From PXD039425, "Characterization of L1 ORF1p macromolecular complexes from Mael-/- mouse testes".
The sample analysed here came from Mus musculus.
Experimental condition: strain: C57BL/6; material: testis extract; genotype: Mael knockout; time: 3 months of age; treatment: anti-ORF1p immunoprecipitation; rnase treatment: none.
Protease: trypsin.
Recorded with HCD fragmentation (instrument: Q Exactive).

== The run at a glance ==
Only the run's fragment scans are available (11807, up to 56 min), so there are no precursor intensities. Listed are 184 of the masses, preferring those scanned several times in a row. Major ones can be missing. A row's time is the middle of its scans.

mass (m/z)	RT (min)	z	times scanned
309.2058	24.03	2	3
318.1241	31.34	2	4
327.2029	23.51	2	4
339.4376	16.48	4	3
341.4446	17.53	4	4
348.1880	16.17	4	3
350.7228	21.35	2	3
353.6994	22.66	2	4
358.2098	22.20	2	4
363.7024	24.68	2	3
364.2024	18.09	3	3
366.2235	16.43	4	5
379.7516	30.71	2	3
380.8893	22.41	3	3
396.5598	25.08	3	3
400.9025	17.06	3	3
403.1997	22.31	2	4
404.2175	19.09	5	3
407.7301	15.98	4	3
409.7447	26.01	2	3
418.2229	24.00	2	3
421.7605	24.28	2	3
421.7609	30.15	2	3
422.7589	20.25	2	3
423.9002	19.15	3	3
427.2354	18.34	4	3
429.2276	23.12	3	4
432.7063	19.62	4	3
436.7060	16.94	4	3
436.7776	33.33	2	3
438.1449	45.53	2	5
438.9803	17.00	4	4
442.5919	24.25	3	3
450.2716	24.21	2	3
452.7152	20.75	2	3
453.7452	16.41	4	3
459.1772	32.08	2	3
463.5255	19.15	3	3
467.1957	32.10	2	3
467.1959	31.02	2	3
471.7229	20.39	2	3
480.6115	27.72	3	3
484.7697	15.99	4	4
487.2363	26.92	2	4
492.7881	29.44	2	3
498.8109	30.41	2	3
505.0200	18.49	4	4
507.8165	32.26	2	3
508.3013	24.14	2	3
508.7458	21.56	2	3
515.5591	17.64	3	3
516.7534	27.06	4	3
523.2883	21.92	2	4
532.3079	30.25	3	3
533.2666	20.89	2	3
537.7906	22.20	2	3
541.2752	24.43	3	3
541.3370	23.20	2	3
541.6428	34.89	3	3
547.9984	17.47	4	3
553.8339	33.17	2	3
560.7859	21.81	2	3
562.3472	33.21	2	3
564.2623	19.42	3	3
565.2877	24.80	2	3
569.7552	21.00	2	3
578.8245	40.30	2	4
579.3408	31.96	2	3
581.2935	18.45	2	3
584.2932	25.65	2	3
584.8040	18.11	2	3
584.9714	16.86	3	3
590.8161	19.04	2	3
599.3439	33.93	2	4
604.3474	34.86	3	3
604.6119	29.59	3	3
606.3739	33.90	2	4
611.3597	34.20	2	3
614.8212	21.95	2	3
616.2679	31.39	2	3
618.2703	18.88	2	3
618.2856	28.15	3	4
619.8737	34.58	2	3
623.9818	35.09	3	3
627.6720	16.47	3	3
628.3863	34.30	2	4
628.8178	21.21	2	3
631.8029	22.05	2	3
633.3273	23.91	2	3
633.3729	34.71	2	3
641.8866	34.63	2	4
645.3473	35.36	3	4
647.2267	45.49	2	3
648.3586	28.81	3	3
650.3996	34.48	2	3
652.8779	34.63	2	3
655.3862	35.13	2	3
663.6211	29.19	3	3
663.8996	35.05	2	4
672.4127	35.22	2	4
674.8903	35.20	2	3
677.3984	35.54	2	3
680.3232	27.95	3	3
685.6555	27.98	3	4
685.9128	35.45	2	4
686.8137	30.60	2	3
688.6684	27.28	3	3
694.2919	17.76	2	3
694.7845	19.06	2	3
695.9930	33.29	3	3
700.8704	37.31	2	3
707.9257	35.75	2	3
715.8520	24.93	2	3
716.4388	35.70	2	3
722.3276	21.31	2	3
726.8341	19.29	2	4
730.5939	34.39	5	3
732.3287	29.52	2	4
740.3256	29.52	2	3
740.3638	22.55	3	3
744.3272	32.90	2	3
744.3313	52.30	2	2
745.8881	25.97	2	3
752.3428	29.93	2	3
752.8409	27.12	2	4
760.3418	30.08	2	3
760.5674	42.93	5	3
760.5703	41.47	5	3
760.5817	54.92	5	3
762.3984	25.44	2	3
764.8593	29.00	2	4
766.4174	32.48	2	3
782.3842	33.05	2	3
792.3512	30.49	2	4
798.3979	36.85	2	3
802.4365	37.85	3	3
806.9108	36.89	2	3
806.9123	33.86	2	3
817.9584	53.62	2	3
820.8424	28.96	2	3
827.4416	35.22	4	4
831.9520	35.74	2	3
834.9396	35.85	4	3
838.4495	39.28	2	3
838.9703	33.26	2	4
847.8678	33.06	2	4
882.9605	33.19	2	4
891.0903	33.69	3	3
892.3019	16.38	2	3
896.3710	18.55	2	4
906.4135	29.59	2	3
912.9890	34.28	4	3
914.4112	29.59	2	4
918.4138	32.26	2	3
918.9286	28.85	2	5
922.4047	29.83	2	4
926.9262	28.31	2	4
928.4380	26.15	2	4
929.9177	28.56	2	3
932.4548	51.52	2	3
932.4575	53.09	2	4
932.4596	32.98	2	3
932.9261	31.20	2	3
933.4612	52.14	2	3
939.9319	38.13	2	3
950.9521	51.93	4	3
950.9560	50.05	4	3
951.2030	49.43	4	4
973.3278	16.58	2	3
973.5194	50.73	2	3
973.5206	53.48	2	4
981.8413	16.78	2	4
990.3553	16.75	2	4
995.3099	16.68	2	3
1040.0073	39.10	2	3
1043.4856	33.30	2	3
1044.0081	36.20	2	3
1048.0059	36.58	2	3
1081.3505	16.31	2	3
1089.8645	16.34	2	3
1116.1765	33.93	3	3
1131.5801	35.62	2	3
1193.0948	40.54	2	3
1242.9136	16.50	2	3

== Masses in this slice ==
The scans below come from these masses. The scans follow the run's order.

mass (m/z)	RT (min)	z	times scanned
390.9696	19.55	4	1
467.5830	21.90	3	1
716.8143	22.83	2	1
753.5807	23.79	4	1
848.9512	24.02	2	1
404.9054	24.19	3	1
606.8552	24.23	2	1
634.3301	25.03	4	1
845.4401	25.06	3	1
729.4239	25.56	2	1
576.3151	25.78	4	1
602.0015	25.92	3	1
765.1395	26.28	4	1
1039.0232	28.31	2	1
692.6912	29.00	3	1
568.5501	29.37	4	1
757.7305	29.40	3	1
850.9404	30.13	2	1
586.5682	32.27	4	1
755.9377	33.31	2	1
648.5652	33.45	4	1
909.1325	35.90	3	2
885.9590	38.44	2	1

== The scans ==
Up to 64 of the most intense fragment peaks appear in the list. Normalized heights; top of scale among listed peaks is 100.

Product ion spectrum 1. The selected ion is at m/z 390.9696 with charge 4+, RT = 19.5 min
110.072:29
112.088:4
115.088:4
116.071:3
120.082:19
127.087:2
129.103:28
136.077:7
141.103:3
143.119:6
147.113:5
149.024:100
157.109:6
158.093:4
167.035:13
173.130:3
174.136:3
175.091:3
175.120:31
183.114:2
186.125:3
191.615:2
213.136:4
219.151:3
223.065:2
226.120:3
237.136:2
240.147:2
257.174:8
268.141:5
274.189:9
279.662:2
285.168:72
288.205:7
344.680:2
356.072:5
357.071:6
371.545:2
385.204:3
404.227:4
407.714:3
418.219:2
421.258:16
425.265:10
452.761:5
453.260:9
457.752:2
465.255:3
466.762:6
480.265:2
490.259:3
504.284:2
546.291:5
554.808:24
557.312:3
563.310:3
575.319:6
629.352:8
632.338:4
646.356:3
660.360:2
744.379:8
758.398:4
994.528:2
Peptide: RQPAPPREAHFVR
How sure: high
Peak annotations: 285.168 (b2); 175.120 (y1); 110.072 (imm. H); 554.808 (y9++); 120.082 (imm. F); 421.258 (y3); 425.265 (a4); 453.260 (b4); 274.189 (y2); 629.352 (y5); 257.174 (a2); 157.109 (y1-H2O); 466.762 (b8++); 546.291 (y9-NH3++); 268.141 (b2-NH3); 158.093 (y1-NH3); 112.088 (imm. R-NH3); 758.398 (y6); 404.227 (y3-NH3); 226.120 (internal QP); 457.752 (y7++); 279.662 (y4++); 994.528 (y8-NH3); 191.615 (b3++)

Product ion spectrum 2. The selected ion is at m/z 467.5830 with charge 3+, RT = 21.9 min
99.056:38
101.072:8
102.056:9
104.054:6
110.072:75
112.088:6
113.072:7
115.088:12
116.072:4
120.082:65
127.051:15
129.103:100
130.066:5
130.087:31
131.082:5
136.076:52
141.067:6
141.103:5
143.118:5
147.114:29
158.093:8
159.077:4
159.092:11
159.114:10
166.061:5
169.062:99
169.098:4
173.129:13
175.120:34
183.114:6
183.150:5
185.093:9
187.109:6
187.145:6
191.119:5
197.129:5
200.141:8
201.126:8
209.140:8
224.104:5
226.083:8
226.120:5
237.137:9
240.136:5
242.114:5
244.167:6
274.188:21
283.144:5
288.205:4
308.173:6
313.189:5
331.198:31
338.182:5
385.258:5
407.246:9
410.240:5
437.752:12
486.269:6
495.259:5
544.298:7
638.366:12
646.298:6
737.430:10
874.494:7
Peptide: DPKEGLGSEDLLK
How sure: fairly high
Peak annotations: 129.103 (y1-H2O); 130.087 (y1-NH3); 147.114 (y1); 437.752 (y8++); 102.056 (imm. E); 185.093 (a2); 874.494 (y8); 187.145 (y3++); 313.189 (a3)

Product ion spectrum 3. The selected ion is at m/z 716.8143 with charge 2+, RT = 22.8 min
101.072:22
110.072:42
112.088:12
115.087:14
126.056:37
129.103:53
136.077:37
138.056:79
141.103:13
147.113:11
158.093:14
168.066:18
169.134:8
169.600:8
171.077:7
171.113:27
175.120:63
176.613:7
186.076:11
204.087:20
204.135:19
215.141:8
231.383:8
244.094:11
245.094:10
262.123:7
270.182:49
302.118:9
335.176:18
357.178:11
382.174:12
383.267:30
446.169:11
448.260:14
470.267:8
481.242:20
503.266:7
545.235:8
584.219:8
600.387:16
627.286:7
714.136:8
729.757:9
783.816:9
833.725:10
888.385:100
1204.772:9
Peptide: SGGPM(ox)VPGC(cam)GPNMR
How sure: low
Peak annotations: 888.385 (y8); 175.120 (y1); 481.242 (b6-CH4SO); 158.093 (y1-NH3); 382.174 (b5-CH4SO); 112.088 (imm. R-NH3); 446.169 (b5); 302.118 (internal GPM(ox)); 545.235 (b6)

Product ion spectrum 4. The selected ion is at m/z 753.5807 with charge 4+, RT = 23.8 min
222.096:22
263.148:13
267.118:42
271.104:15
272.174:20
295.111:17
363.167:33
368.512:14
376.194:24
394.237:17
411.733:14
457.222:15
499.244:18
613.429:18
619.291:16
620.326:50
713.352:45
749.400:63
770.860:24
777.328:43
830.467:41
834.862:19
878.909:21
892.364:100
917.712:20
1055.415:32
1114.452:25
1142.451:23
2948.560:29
Peptide: GGNNRYDDYSNSQDGYGGRGEPYISNR
How sure: fairly high
Peak annotations: 892.364 (b8); 749.400 (y6); 713.352 (y13++); 777.328 (b7); 1055.415 (b9); 1114.452 (a10); 376.194 (y3); 770.860 (y14++); 1142.451 (b10); 499.244 (b5)

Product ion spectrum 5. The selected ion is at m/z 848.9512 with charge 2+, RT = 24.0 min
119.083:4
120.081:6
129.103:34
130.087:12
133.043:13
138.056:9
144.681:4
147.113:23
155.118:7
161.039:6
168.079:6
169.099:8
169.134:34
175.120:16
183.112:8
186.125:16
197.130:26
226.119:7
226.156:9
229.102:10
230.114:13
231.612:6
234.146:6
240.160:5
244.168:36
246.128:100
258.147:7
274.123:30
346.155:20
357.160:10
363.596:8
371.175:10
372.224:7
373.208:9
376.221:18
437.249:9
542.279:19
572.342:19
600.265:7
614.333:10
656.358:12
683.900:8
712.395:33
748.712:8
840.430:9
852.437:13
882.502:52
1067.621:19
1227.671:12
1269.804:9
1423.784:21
Peptide: C(cam)LPVC(cam)GKPVNPVTQK
How sure: high
Peak annotations: 246.128 (a2); 882.502 (y8); 129.103 (y1-H2O); 169.134 (internal PV-CO); 712.395 (y13++); 274.123 (b2); 197.130 (internal PV); 147.113 (y1); 1423.784 (y13); 346.155 (internal C(cam)GK); 572.342 (y5); 542.279 (internal PVC(cam)GK); 1067.621 (y10); 376.221 (y3); 186.125 (internal GK); 230.114 (internal TQ); 133.043 (a1); 130.087 (y1-NH3); 1227.671 (y11); 614.333 (y11++); 357.160 (internal PVC(cam)); 371.175 (b3); 840.430 (precursor-NH3++); 226.156 (internal KP); 258.147 (y2-NH3)

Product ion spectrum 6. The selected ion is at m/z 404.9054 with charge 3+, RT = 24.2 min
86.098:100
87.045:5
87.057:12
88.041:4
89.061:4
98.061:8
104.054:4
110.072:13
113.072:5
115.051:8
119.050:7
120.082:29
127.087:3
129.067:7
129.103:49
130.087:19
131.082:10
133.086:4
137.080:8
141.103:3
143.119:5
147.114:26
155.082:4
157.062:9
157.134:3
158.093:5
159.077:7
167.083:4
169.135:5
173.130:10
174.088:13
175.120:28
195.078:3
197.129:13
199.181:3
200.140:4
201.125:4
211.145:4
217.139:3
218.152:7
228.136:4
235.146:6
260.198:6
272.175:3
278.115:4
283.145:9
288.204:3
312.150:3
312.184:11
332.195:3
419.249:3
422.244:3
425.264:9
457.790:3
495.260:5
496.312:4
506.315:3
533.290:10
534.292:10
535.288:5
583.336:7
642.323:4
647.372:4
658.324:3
Peptide: NSPGEKINLLK
How sure: fairly high
Peak annotations: 86.098 (imm. L/I); 129.103 (y1-H2O); 147.114 (y1); 130.087 (y1-NH3); 174.088 (a2); 87.057 (a1); 260.198 (y2); 457.790 (y8++); 506.315 (y9++)

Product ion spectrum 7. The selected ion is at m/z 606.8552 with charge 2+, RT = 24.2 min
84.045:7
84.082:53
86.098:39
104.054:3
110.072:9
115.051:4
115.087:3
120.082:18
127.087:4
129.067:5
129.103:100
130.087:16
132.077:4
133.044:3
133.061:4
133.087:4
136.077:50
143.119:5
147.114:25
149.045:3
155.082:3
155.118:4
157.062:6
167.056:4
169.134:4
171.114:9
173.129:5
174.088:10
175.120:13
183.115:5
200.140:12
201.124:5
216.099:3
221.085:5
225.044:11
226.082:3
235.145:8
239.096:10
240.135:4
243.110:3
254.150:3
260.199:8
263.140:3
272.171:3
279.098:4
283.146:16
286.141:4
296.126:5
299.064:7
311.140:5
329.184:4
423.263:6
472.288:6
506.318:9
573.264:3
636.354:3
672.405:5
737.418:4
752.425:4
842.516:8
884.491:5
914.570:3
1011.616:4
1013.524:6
Same neutral mass as scan 6, at another charge and at about the same time. Recurring here: that scan's y1, y2 and y9++.
Peptide: NSPGEKINLLK
How sure: fairly high
Peak annotations: 129.103 (y1-H2O); 84.082 (imm. K-NH3); 86.098 (imm. L/I); 147.114 (y1); 130.087 (y1-NH3); 174.088 (a2); 506.318 (y9++); 260.199 (y2); 84.045 (imm. E-H2O); 1011.616 (y9); 914.570 (y8)
Another precursor seems to contribute: AKEFTNVYIK (2+, m/z 606.83): 200.140 (b2); 329.184 (b3); 423.263 (y3); 737.418 (y6); 884.491 (y7)

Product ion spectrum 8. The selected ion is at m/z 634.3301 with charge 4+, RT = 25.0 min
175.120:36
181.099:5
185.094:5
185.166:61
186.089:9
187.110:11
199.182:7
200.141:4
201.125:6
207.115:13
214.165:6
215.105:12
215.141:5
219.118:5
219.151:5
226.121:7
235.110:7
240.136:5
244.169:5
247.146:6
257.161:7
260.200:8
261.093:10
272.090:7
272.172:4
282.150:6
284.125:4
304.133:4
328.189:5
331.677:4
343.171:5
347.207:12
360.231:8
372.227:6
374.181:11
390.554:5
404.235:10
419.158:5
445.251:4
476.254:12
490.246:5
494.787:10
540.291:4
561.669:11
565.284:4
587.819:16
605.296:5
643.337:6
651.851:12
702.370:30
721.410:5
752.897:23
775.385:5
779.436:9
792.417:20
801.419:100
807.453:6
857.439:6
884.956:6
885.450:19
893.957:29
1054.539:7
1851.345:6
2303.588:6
Peptide: VLVDSSFGQPTTQGEVRKEEATR
How sure: high
Peak annotations: 801.419 (y14++); 185.166 (a2); 175.120 (y1); 702.370 (y12++); 893.957 (y16++); 752.897 (y13++); 792.417 (y14-H2O++); 885.450 (y16-NH3++); 587.819 (y10++); 207.115 (internal SF-CO); 476.254 (y4); 215.105 (internal VD); 347.207 (y3); 651.851 (y11++); 187.110 (internal VD-CO); 494.787 (y8++); 186.089 (internal GQ); 226.121 (internal QP); 1054.539 (y19++); 235.110 (internal SF); 884.956 (y16-H2O++); 643.337 (y11-NH3++); 328.189 (internal LVD); 605.296 (y5); 445.251 (y7++)

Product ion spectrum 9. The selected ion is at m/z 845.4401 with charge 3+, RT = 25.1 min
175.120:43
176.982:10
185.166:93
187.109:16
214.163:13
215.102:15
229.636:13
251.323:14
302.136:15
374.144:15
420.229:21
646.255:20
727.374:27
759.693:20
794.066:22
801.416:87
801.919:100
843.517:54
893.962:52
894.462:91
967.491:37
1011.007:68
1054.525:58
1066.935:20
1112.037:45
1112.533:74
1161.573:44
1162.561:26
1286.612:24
Same neutral mass as scan 8, in a different charge state and at about the same time. The peaks in common include scan 8's y1, y14++, y16++ and y19++.
Peptide: VLVDSSFGQPTTQGEVRKEEATR
How sure: fairly high
Peak annotations: 801.919 (y14++ isotope); 185.166 (a2); 894.462 (y16++ isotope); 801.416 (y14++); 1112.533 (y20++ isotope); 1011.007 (y18++); 1054.525 (y19++); 893.962 (y16++); 1112.037 (y20++); 1161.573 (y21++); 175.120 (y1); 967.491 (y17++); 187.109 (internal VD-CO); 215.102 (internal VD); 302.136 (internal VDS)

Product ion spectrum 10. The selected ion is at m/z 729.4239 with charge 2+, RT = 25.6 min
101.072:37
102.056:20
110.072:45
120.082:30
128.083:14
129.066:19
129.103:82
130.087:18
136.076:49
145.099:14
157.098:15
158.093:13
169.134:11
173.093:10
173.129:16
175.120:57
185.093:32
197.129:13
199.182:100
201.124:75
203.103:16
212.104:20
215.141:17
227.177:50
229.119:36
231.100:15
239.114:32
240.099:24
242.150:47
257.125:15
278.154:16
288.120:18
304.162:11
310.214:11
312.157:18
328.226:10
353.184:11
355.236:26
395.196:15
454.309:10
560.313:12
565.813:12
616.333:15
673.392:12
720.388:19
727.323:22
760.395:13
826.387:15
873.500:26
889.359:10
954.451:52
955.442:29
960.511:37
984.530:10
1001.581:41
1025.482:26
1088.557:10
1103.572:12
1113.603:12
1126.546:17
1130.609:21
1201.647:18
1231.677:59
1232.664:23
Peptide: IITEGASILRQEK
How sure: high
Peak annotations: 199.182 (a2); 129.103 (y1-H2O); 1231.677 (y11); 227.177 (b2); 1001.581 (y9); 101.072 (imm. Q); 873.500 (y7); 1130.609 (y10); 102.056 (imm. E); 288.120 (internal TEG); 130.087 (y1-NH3); 616.333 (y11++); 565.813 (y10++); 560.313 (y4); 673.392 (y5); 1113.603 (y10-NH3); 310.214 (b3-H2O); 328.226 (b3); 984.530 (y9-NH3)

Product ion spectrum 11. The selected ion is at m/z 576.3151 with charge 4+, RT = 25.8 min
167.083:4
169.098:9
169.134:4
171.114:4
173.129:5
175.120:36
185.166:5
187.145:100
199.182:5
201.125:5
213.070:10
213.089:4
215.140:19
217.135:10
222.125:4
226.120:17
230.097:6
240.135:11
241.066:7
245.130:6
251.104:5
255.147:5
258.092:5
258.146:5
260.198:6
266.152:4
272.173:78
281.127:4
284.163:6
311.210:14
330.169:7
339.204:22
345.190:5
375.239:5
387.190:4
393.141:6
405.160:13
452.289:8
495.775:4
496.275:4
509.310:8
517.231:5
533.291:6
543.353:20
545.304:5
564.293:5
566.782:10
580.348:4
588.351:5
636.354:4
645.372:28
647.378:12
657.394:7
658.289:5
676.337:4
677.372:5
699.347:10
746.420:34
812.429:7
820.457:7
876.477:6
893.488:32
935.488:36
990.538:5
Peptide: no peptide assigned
Part of the spectrum fits: C(cam)PFTGNVSIR (2+, m/z 575.79): 175.120 (y1); 258.092 (b2); 405.160 (b3); 645.372 (y6); 746.420 (y7); 893.488 (y8); 990.538 (y9)

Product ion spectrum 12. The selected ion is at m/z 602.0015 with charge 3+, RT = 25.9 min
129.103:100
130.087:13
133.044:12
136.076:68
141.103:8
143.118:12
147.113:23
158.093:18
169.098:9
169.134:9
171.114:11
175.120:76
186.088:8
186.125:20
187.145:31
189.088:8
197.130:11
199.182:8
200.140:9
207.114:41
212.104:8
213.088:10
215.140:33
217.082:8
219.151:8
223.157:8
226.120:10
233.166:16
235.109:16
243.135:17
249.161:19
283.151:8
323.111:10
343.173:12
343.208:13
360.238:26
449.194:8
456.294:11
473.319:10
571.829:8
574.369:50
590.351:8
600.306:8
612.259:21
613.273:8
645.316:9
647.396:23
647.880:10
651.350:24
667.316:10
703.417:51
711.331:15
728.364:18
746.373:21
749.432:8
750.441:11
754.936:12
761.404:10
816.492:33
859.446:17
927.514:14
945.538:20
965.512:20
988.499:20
Peptide: KTQSEATLEIETLGKR
How sure: high
Peak annotations: 175.120 (y1); 703.417 (y6); 574.369 (y5); 816.492 (y7); 360.238 (y3); 746.373 (b7); 988.499 (b9); 945.538 (y8); 728.364 (b7-H2O); 158.093 (y1-NH3); 859.446 (b8); 927.514 (y8-H2O); 343.208 (y3-NH3); 456.294 (y4-NH3); 473.319 (y4); 645.316 (b6); 571.829 (y10-NH3++)

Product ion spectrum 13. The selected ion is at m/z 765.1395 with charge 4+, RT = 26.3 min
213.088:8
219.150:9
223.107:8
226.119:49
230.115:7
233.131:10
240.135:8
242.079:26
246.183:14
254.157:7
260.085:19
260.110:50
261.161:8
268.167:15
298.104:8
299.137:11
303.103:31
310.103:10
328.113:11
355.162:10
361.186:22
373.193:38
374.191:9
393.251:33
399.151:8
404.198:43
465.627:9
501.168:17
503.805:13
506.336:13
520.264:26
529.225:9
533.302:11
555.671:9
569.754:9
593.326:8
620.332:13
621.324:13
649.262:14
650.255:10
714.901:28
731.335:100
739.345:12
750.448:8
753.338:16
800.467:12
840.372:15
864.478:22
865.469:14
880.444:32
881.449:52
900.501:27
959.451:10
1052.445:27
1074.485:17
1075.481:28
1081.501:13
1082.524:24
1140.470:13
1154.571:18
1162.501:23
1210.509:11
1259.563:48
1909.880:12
Peptide: FIPRPRPAAPPPMVAEAPSGGTEPGSEGER
How sure: fairly high
Peak annotations: 731.335 (y7); 1259.563 (y13); 714.901 (b13++); 1075.481 (y11); 1162.501 (y12); 864.478 (b16++); 361.186 (y3); 503.805 (b9++); 299.137 (internal PSGG); 529.225 (y11-H2O++); 750.448 (b6-NH3); 261.161 (b2); 240.135 (internal PAA)

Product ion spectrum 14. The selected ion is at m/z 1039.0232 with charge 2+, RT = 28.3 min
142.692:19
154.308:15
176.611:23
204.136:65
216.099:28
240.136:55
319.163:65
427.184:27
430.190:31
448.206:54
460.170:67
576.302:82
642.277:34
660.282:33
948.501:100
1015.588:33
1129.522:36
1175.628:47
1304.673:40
Peptide: ISGAEDSIENIGTTIKEN(deam)GK
How sure: fairly high
Peak annotations: 948.501 (y9); 576.302 (y5); 204.136 (y2); 319.163 (y3); 240.136 (b3-H2O); 448.206 (y4); 1175.628 (y11); 1304.673 (y12); 642.277 (b7-H2O); 660.282 (b7); 430.190 (y4-H2O); 216.099 (internal SGA)

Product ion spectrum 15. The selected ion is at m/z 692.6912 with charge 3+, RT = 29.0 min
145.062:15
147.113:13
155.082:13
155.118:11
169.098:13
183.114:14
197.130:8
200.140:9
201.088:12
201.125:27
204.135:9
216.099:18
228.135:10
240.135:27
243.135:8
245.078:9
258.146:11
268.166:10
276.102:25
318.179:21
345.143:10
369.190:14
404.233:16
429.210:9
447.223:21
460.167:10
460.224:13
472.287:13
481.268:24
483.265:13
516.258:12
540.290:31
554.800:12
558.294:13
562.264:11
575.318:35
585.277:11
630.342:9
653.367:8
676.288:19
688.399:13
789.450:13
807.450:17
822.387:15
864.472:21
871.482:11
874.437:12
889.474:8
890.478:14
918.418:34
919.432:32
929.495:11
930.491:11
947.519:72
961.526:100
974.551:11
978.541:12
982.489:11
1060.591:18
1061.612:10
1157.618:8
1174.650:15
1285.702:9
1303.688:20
Compared with scan 14, this peptide measures about 0.98 Da lighter. Recurring here: that scan's y2. Moved by the same mass: that scan's y3 to 318.179, y4 to 447.223, y5 to 575.318, y9 to 947.519, y11 to 1174.650.
Peptide: ISGAEDSIENIGTTIKENGK
How sure: high
Peak annotations: 947.519 (y9); 575.318 (y5); 201.125 (b2); 240.135 (b3-H2O); 447.223 (y4); 318.179 (y3); 1303.688 (y12); 1060.591 (y10); 216.099 (internal SGA); 1174.650 (y11); 183.114 (b2-H2O); 558.294 (y5-NH3); 147.113 (y1); 789.450 (y7); 688.399 (y6); 874.437 (y16++); 930.491 (y9-NH3); 258.146 (b3); 929.495 (y9-H2O); 345.143 (internal SGAE); 204.135 (y2); 429.210 (y4-H2O); 1157.618 (y11-NH3)
Another precursor seems to contribute: SGMFPGPGLGPNPR (2+, m/z 692.35): 145.062 (b2); 276.102 (b3); 540.290 (y5); 807.450 (y8); 864.472 (y9); 961.526 (y10)

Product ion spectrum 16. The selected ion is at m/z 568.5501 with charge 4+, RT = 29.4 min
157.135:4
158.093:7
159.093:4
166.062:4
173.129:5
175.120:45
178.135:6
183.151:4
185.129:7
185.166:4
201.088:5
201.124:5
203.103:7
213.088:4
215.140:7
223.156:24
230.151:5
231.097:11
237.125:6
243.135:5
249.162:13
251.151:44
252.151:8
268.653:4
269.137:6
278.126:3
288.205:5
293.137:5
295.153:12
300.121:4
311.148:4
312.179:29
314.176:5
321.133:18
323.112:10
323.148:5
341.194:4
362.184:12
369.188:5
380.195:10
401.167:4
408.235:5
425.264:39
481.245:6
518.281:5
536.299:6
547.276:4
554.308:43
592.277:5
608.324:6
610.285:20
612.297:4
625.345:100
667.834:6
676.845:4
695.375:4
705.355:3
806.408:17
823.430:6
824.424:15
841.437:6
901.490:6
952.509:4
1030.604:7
Peptide: HLETELTKTESTYLAEIHR
How sure: high
Peak annotations: 625.345 (y5); 175.120 (y1); 251.151 (b2); 554.308 (y4); 425.264 (y3); 312.179 (y2); 223.156 (a2); 610.285 (b5); 806.408 (b7-H2O); 824.424 (b7); 362.184 (b6++); 295.153 (y2-NH3); 231.097 (internal ET); 380.195 (b3); 215.140 (internal LT); 203.103 (internal ET-CO); 158.093 (y1-NH3); 185.129 (internal LA); 901.490 (y7); 536.299 (y4-H2O); 481.245 (b4); 608.324 (y5-NH3); 243.135 (internal LE); 592.277 (b5-H2O); 408.235 (y3-NH3); 230.151 (internal TK); 201.088 (internal AE); 518.281 (b9-H2O++); 952.509 (b8); 676.845 (b12-H2O++); 268.653 (y4-H2O++); 213.088 (internal ET-H2O); 157.135 (internal LA-CO); 705.355 (b6-H2O)

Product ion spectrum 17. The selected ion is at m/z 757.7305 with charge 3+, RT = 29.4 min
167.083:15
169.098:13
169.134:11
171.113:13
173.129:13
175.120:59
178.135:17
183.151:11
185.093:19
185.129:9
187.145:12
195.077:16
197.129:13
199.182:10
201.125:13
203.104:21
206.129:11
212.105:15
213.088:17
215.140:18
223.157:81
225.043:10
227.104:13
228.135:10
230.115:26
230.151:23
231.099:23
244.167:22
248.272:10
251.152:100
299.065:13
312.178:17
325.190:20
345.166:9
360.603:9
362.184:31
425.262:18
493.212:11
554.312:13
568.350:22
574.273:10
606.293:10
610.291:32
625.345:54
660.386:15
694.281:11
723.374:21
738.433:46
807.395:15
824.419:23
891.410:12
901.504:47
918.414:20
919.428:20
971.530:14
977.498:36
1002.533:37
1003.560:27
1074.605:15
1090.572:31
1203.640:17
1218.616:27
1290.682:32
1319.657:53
Same neutral mass as scan 16, in a different charge state and at about the same time. Shared peaks include scan 16's b6++, b7, y1, y2, y3, y4, y5 and y7.
Peptide: HLETELTKTESTYLAEIHR
How sure: high
Peak annotations: 251.152 (b2); 223.157 (a2); 175.120 (y1); 625.345 (y5); 1319.657 (y11); 901.504 (y7); 738.433 (y6); 1002.533 (y8); 610.291 (b5); 362.184 (b6++); 1218.616 (y10); 824.419 (b7); 230.151 (internal TK); 231.099 (internal ET); 723.374 (b6); 203.104 (internal ET-CO); 215.140 (internal LT); 425.262 (y3); 312.178 (y2); 213.088 (internal ET-H2O); 197.129 (internal LT-H2O); 554.312 (y4); 187.145 (internal LT-CO); 185.129 (internal LA)

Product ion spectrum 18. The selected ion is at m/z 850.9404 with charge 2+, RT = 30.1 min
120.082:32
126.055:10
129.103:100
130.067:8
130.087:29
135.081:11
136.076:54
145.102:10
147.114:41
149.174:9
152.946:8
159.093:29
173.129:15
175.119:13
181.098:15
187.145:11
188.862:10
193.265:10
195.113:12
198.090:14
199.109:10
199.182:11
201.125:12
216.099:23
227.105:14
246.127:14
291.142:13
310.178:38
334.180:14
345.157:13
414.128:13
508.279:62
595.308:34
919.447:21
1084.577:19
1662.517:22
Peptide: KSQSWYNVLSPTYK
How sure: fairly high
Peak annotations: 129.103 (y1-H2O); 508.279 (y4); 136.076 (imm. Y); 147.114 (y1); 310.178 (y2); 595.308 (y5); 159.093 (imm. W); 130.087 (y1-NH3); 216.099 (internal SQ); 1084.577 (y9); 173.129 (internal LS-CO); 198.090 (internal SQ-H2O); 201.125 (internal LS); 199.109 (b2-NH3)

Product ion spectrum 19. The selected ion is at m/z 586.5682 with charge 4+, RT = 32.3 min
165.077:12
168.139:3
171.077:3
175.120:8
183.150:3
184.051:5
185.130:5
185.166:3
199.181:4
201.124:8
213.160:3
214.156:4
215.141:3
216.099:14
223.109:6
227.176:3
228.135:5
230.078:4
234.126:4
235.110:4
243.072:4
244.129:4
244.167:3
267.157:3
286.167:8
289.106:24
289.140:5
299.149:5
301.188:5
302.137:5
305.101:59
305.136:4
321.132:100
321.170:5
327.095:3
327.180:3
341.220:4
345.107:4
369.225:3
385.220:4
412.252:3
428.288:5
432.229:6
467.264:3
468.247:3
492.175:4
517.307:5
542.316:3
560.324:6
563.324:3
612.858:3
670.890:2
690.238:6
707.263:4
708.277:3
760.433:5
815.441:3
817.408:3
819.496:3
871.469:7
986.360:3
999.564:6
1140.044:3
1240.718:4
Peptide: TNFDNDIALVQLKDPVKMGPK
How sure: fairly high
Peak annotations: 216.099 (b2); 871.469 (y8); 999.564 (y9); 690.238 (b6-NH3); 432.229 (y4); 560.324 (y5); 301.188 (y3); 707.263 (b6); 1240.718 (y11); 244.167 (y2)

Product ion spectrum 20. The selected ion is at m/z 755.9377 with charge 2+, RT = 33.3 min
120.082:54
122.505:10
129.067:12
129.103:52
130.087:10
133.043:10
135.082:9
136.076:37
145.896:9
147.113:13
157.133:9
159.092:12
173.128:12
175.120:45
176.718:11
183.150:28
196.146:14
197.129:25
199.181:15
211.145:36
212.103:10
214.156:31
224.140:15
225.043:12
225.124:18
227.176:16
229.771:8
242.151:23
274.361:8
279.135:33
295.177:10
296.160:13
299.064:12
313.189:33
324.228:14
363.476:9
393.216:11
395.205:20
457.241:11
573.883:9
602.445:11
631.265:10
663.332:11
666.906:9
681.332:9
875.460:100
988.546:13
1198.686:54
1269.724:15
Peptide: QLAPLLPSLASSASR
How sure: fairly high
Peak annotations: 875.460 (y9); 1198.686 (y12); 175.120 (y1); 313.189 (b3); 214.156 (a2); 242.151 (b2); 225.124 (b2-NH3); 1269.724 (y13); 224.140 (b2-H2O); 324.228 (internal PLL); 296.160 (b3-NH3); 988.546 (y10); 393.216 (b4-NH3); 295.177 (b3-H2O)

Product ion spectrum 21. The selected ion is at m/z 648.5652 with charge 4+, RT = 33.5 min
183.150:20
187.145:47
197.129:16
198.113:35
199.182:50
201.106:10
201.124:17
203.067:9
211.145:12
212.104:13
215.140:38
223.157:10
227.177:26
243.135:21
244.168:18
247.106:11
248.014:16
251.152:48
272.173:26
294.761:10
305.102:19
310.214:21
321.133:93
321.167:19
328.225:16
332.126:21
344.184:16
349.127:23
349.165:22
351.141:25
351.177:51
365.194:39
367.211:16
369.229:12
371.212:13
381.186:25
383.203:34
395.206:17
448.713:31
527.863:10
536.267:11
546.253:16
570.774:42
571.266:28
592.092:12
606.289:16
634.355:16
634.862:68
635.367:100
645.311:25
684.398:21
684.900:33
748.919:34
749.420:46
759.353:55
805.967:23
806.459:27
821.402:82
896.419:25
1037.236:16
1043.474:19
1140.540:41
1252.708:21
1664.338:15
Peptide: LHPMGIDGPIDSFAPFHNVNC(cam)PR
How sure: high
Peak annotations: 821.402 (b8); 759.353 (y6); 351.177 (internal HNV); 251.152 (b2); 570.774 (y9++); 1140.540 (y9); 448.713 (y7++); 272.173 (y2); 896.419 (y7); 645.311 (y5); 606.289 (y10++); 546.253 (y4); 536.267 (b5); 223.157 (a2)

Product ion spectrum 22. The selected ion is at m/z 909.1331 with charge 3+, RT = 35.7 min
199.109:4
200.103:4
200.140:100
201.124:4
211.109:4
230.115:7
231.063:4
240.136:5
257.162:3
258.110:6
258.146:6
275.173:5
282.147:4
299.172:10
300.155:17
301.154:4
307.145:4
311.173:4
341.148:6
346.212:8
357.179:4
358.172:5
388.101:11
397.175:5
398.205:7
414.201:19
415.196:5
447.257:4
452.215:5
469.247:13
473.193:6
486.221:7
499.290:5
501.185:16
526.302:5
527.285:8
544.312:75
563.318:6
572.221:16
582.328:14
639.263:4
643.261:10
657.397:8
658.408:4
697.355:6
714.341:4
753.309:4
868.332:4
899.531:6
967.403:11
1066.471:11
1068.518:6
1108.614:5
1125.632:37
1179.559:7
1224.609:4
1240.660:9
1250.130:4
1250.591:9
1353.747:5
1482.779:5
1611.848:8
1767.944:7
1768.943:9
Peptide: NIADLMTQAGVEELDPENKIPTAQK
How sure: high
Peak annotations: 200.140 (a2); 544.312 (y5); 1125.632 (y10); 414.201 (b4); 300.155 (internal IAD); 582.328 (internal PENKI); 299.172 (b3); 1240.660 (y11); 527.285 (b5); 346.212 (y3); 657.397 (y6); 1611.848 (y14); 398.205 (internal PTAQ); 230.115 (internal TQ); 258.146 (y2-NH3); 341.148 (internal PEN); 899.531 (y8); 563.318 (y10++); 1482.779 (y13); 275.173 (y2); 1353.747 (y12); 526.302 (y5-H2O); 499.290 (a5); 1108.614 (y10-NH3); 358.172 (internal TQAG); 397.175 (b4-NH3); 301.154 (internal TQA); 211.109 (b2-NH3); 282.147 (b3-NH3); 200.103 (internal QA); 447.257 (y4); 199.109 (internal PT); 357.179 (internal AGVE); 257.162 (y2-H2O)

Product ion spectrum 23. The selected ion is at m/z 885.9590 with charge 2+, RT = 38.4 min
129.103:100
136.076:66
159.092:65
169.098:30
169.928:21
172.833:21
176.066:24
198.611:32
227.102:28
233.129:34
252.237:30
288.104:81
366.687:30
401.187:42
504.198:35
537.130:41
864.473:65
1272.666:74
Peptide: (ac)-MNLVPYFPPPGQNVR
How sure: low
Peak annotations: 288.104 (b2); 136.076 (imm. Y); 864.473 (y8); 401.187 (b3)

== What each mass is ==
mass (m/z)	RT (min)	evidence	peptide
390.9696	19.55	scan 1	RQPAPPREAHFVR
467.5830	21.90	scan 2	DPKEGLGSEDLLK
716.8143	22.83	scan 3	SGGPM(ox)VPGC(cam)GPNMR (uncertain)
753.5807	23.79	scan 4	GGNNRYDDYSNSQDGYGGRGEPYISNR
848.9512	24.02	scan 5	C(cam)LPVC(cam)GKPVNPVTQK
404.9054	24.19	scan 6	NSPGEKINLLK
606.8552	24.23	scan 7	NSPGEKINLLK
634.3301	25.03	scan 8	VLVDSSFGQPTTQGEVRKEEATR
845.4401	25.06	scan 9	VLVDSSFGQPTTQGEVRKEEATR
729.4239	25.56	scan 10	IITEGASILRQEK
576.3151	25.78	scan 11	not assigned
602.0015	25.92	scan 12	KTQSEATLEIETLGKR
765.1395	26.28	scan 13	FIPRPRPAAPPPMVAEAPSGGTEPGSEGER
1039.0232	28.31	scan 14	ISGAEDSIENIGTTIKEN(deam)GK
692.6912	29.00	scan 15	ISGAEDSIENIGTTIKENGK
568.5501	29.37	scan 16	HLETELTKTESTYLAEIHR
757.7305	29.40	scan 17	HLETELTKTESTYLAEIHR
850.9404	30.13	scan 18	KSQSWYNVLSPTYK
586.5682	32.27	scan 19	TNFDNDIALVQLKDPVKMGPK
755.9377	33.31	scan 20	QLAPLLPSLASSASR
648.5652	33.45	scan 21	LHPMGIDGPIDSFAPFHNVNC(cam)PR
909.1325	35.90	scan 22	NIADLMTQAGVEELDPENKIPTAQK
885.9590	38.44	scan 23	(ac)-MNLVPYFPPPGQNVR (uncertain)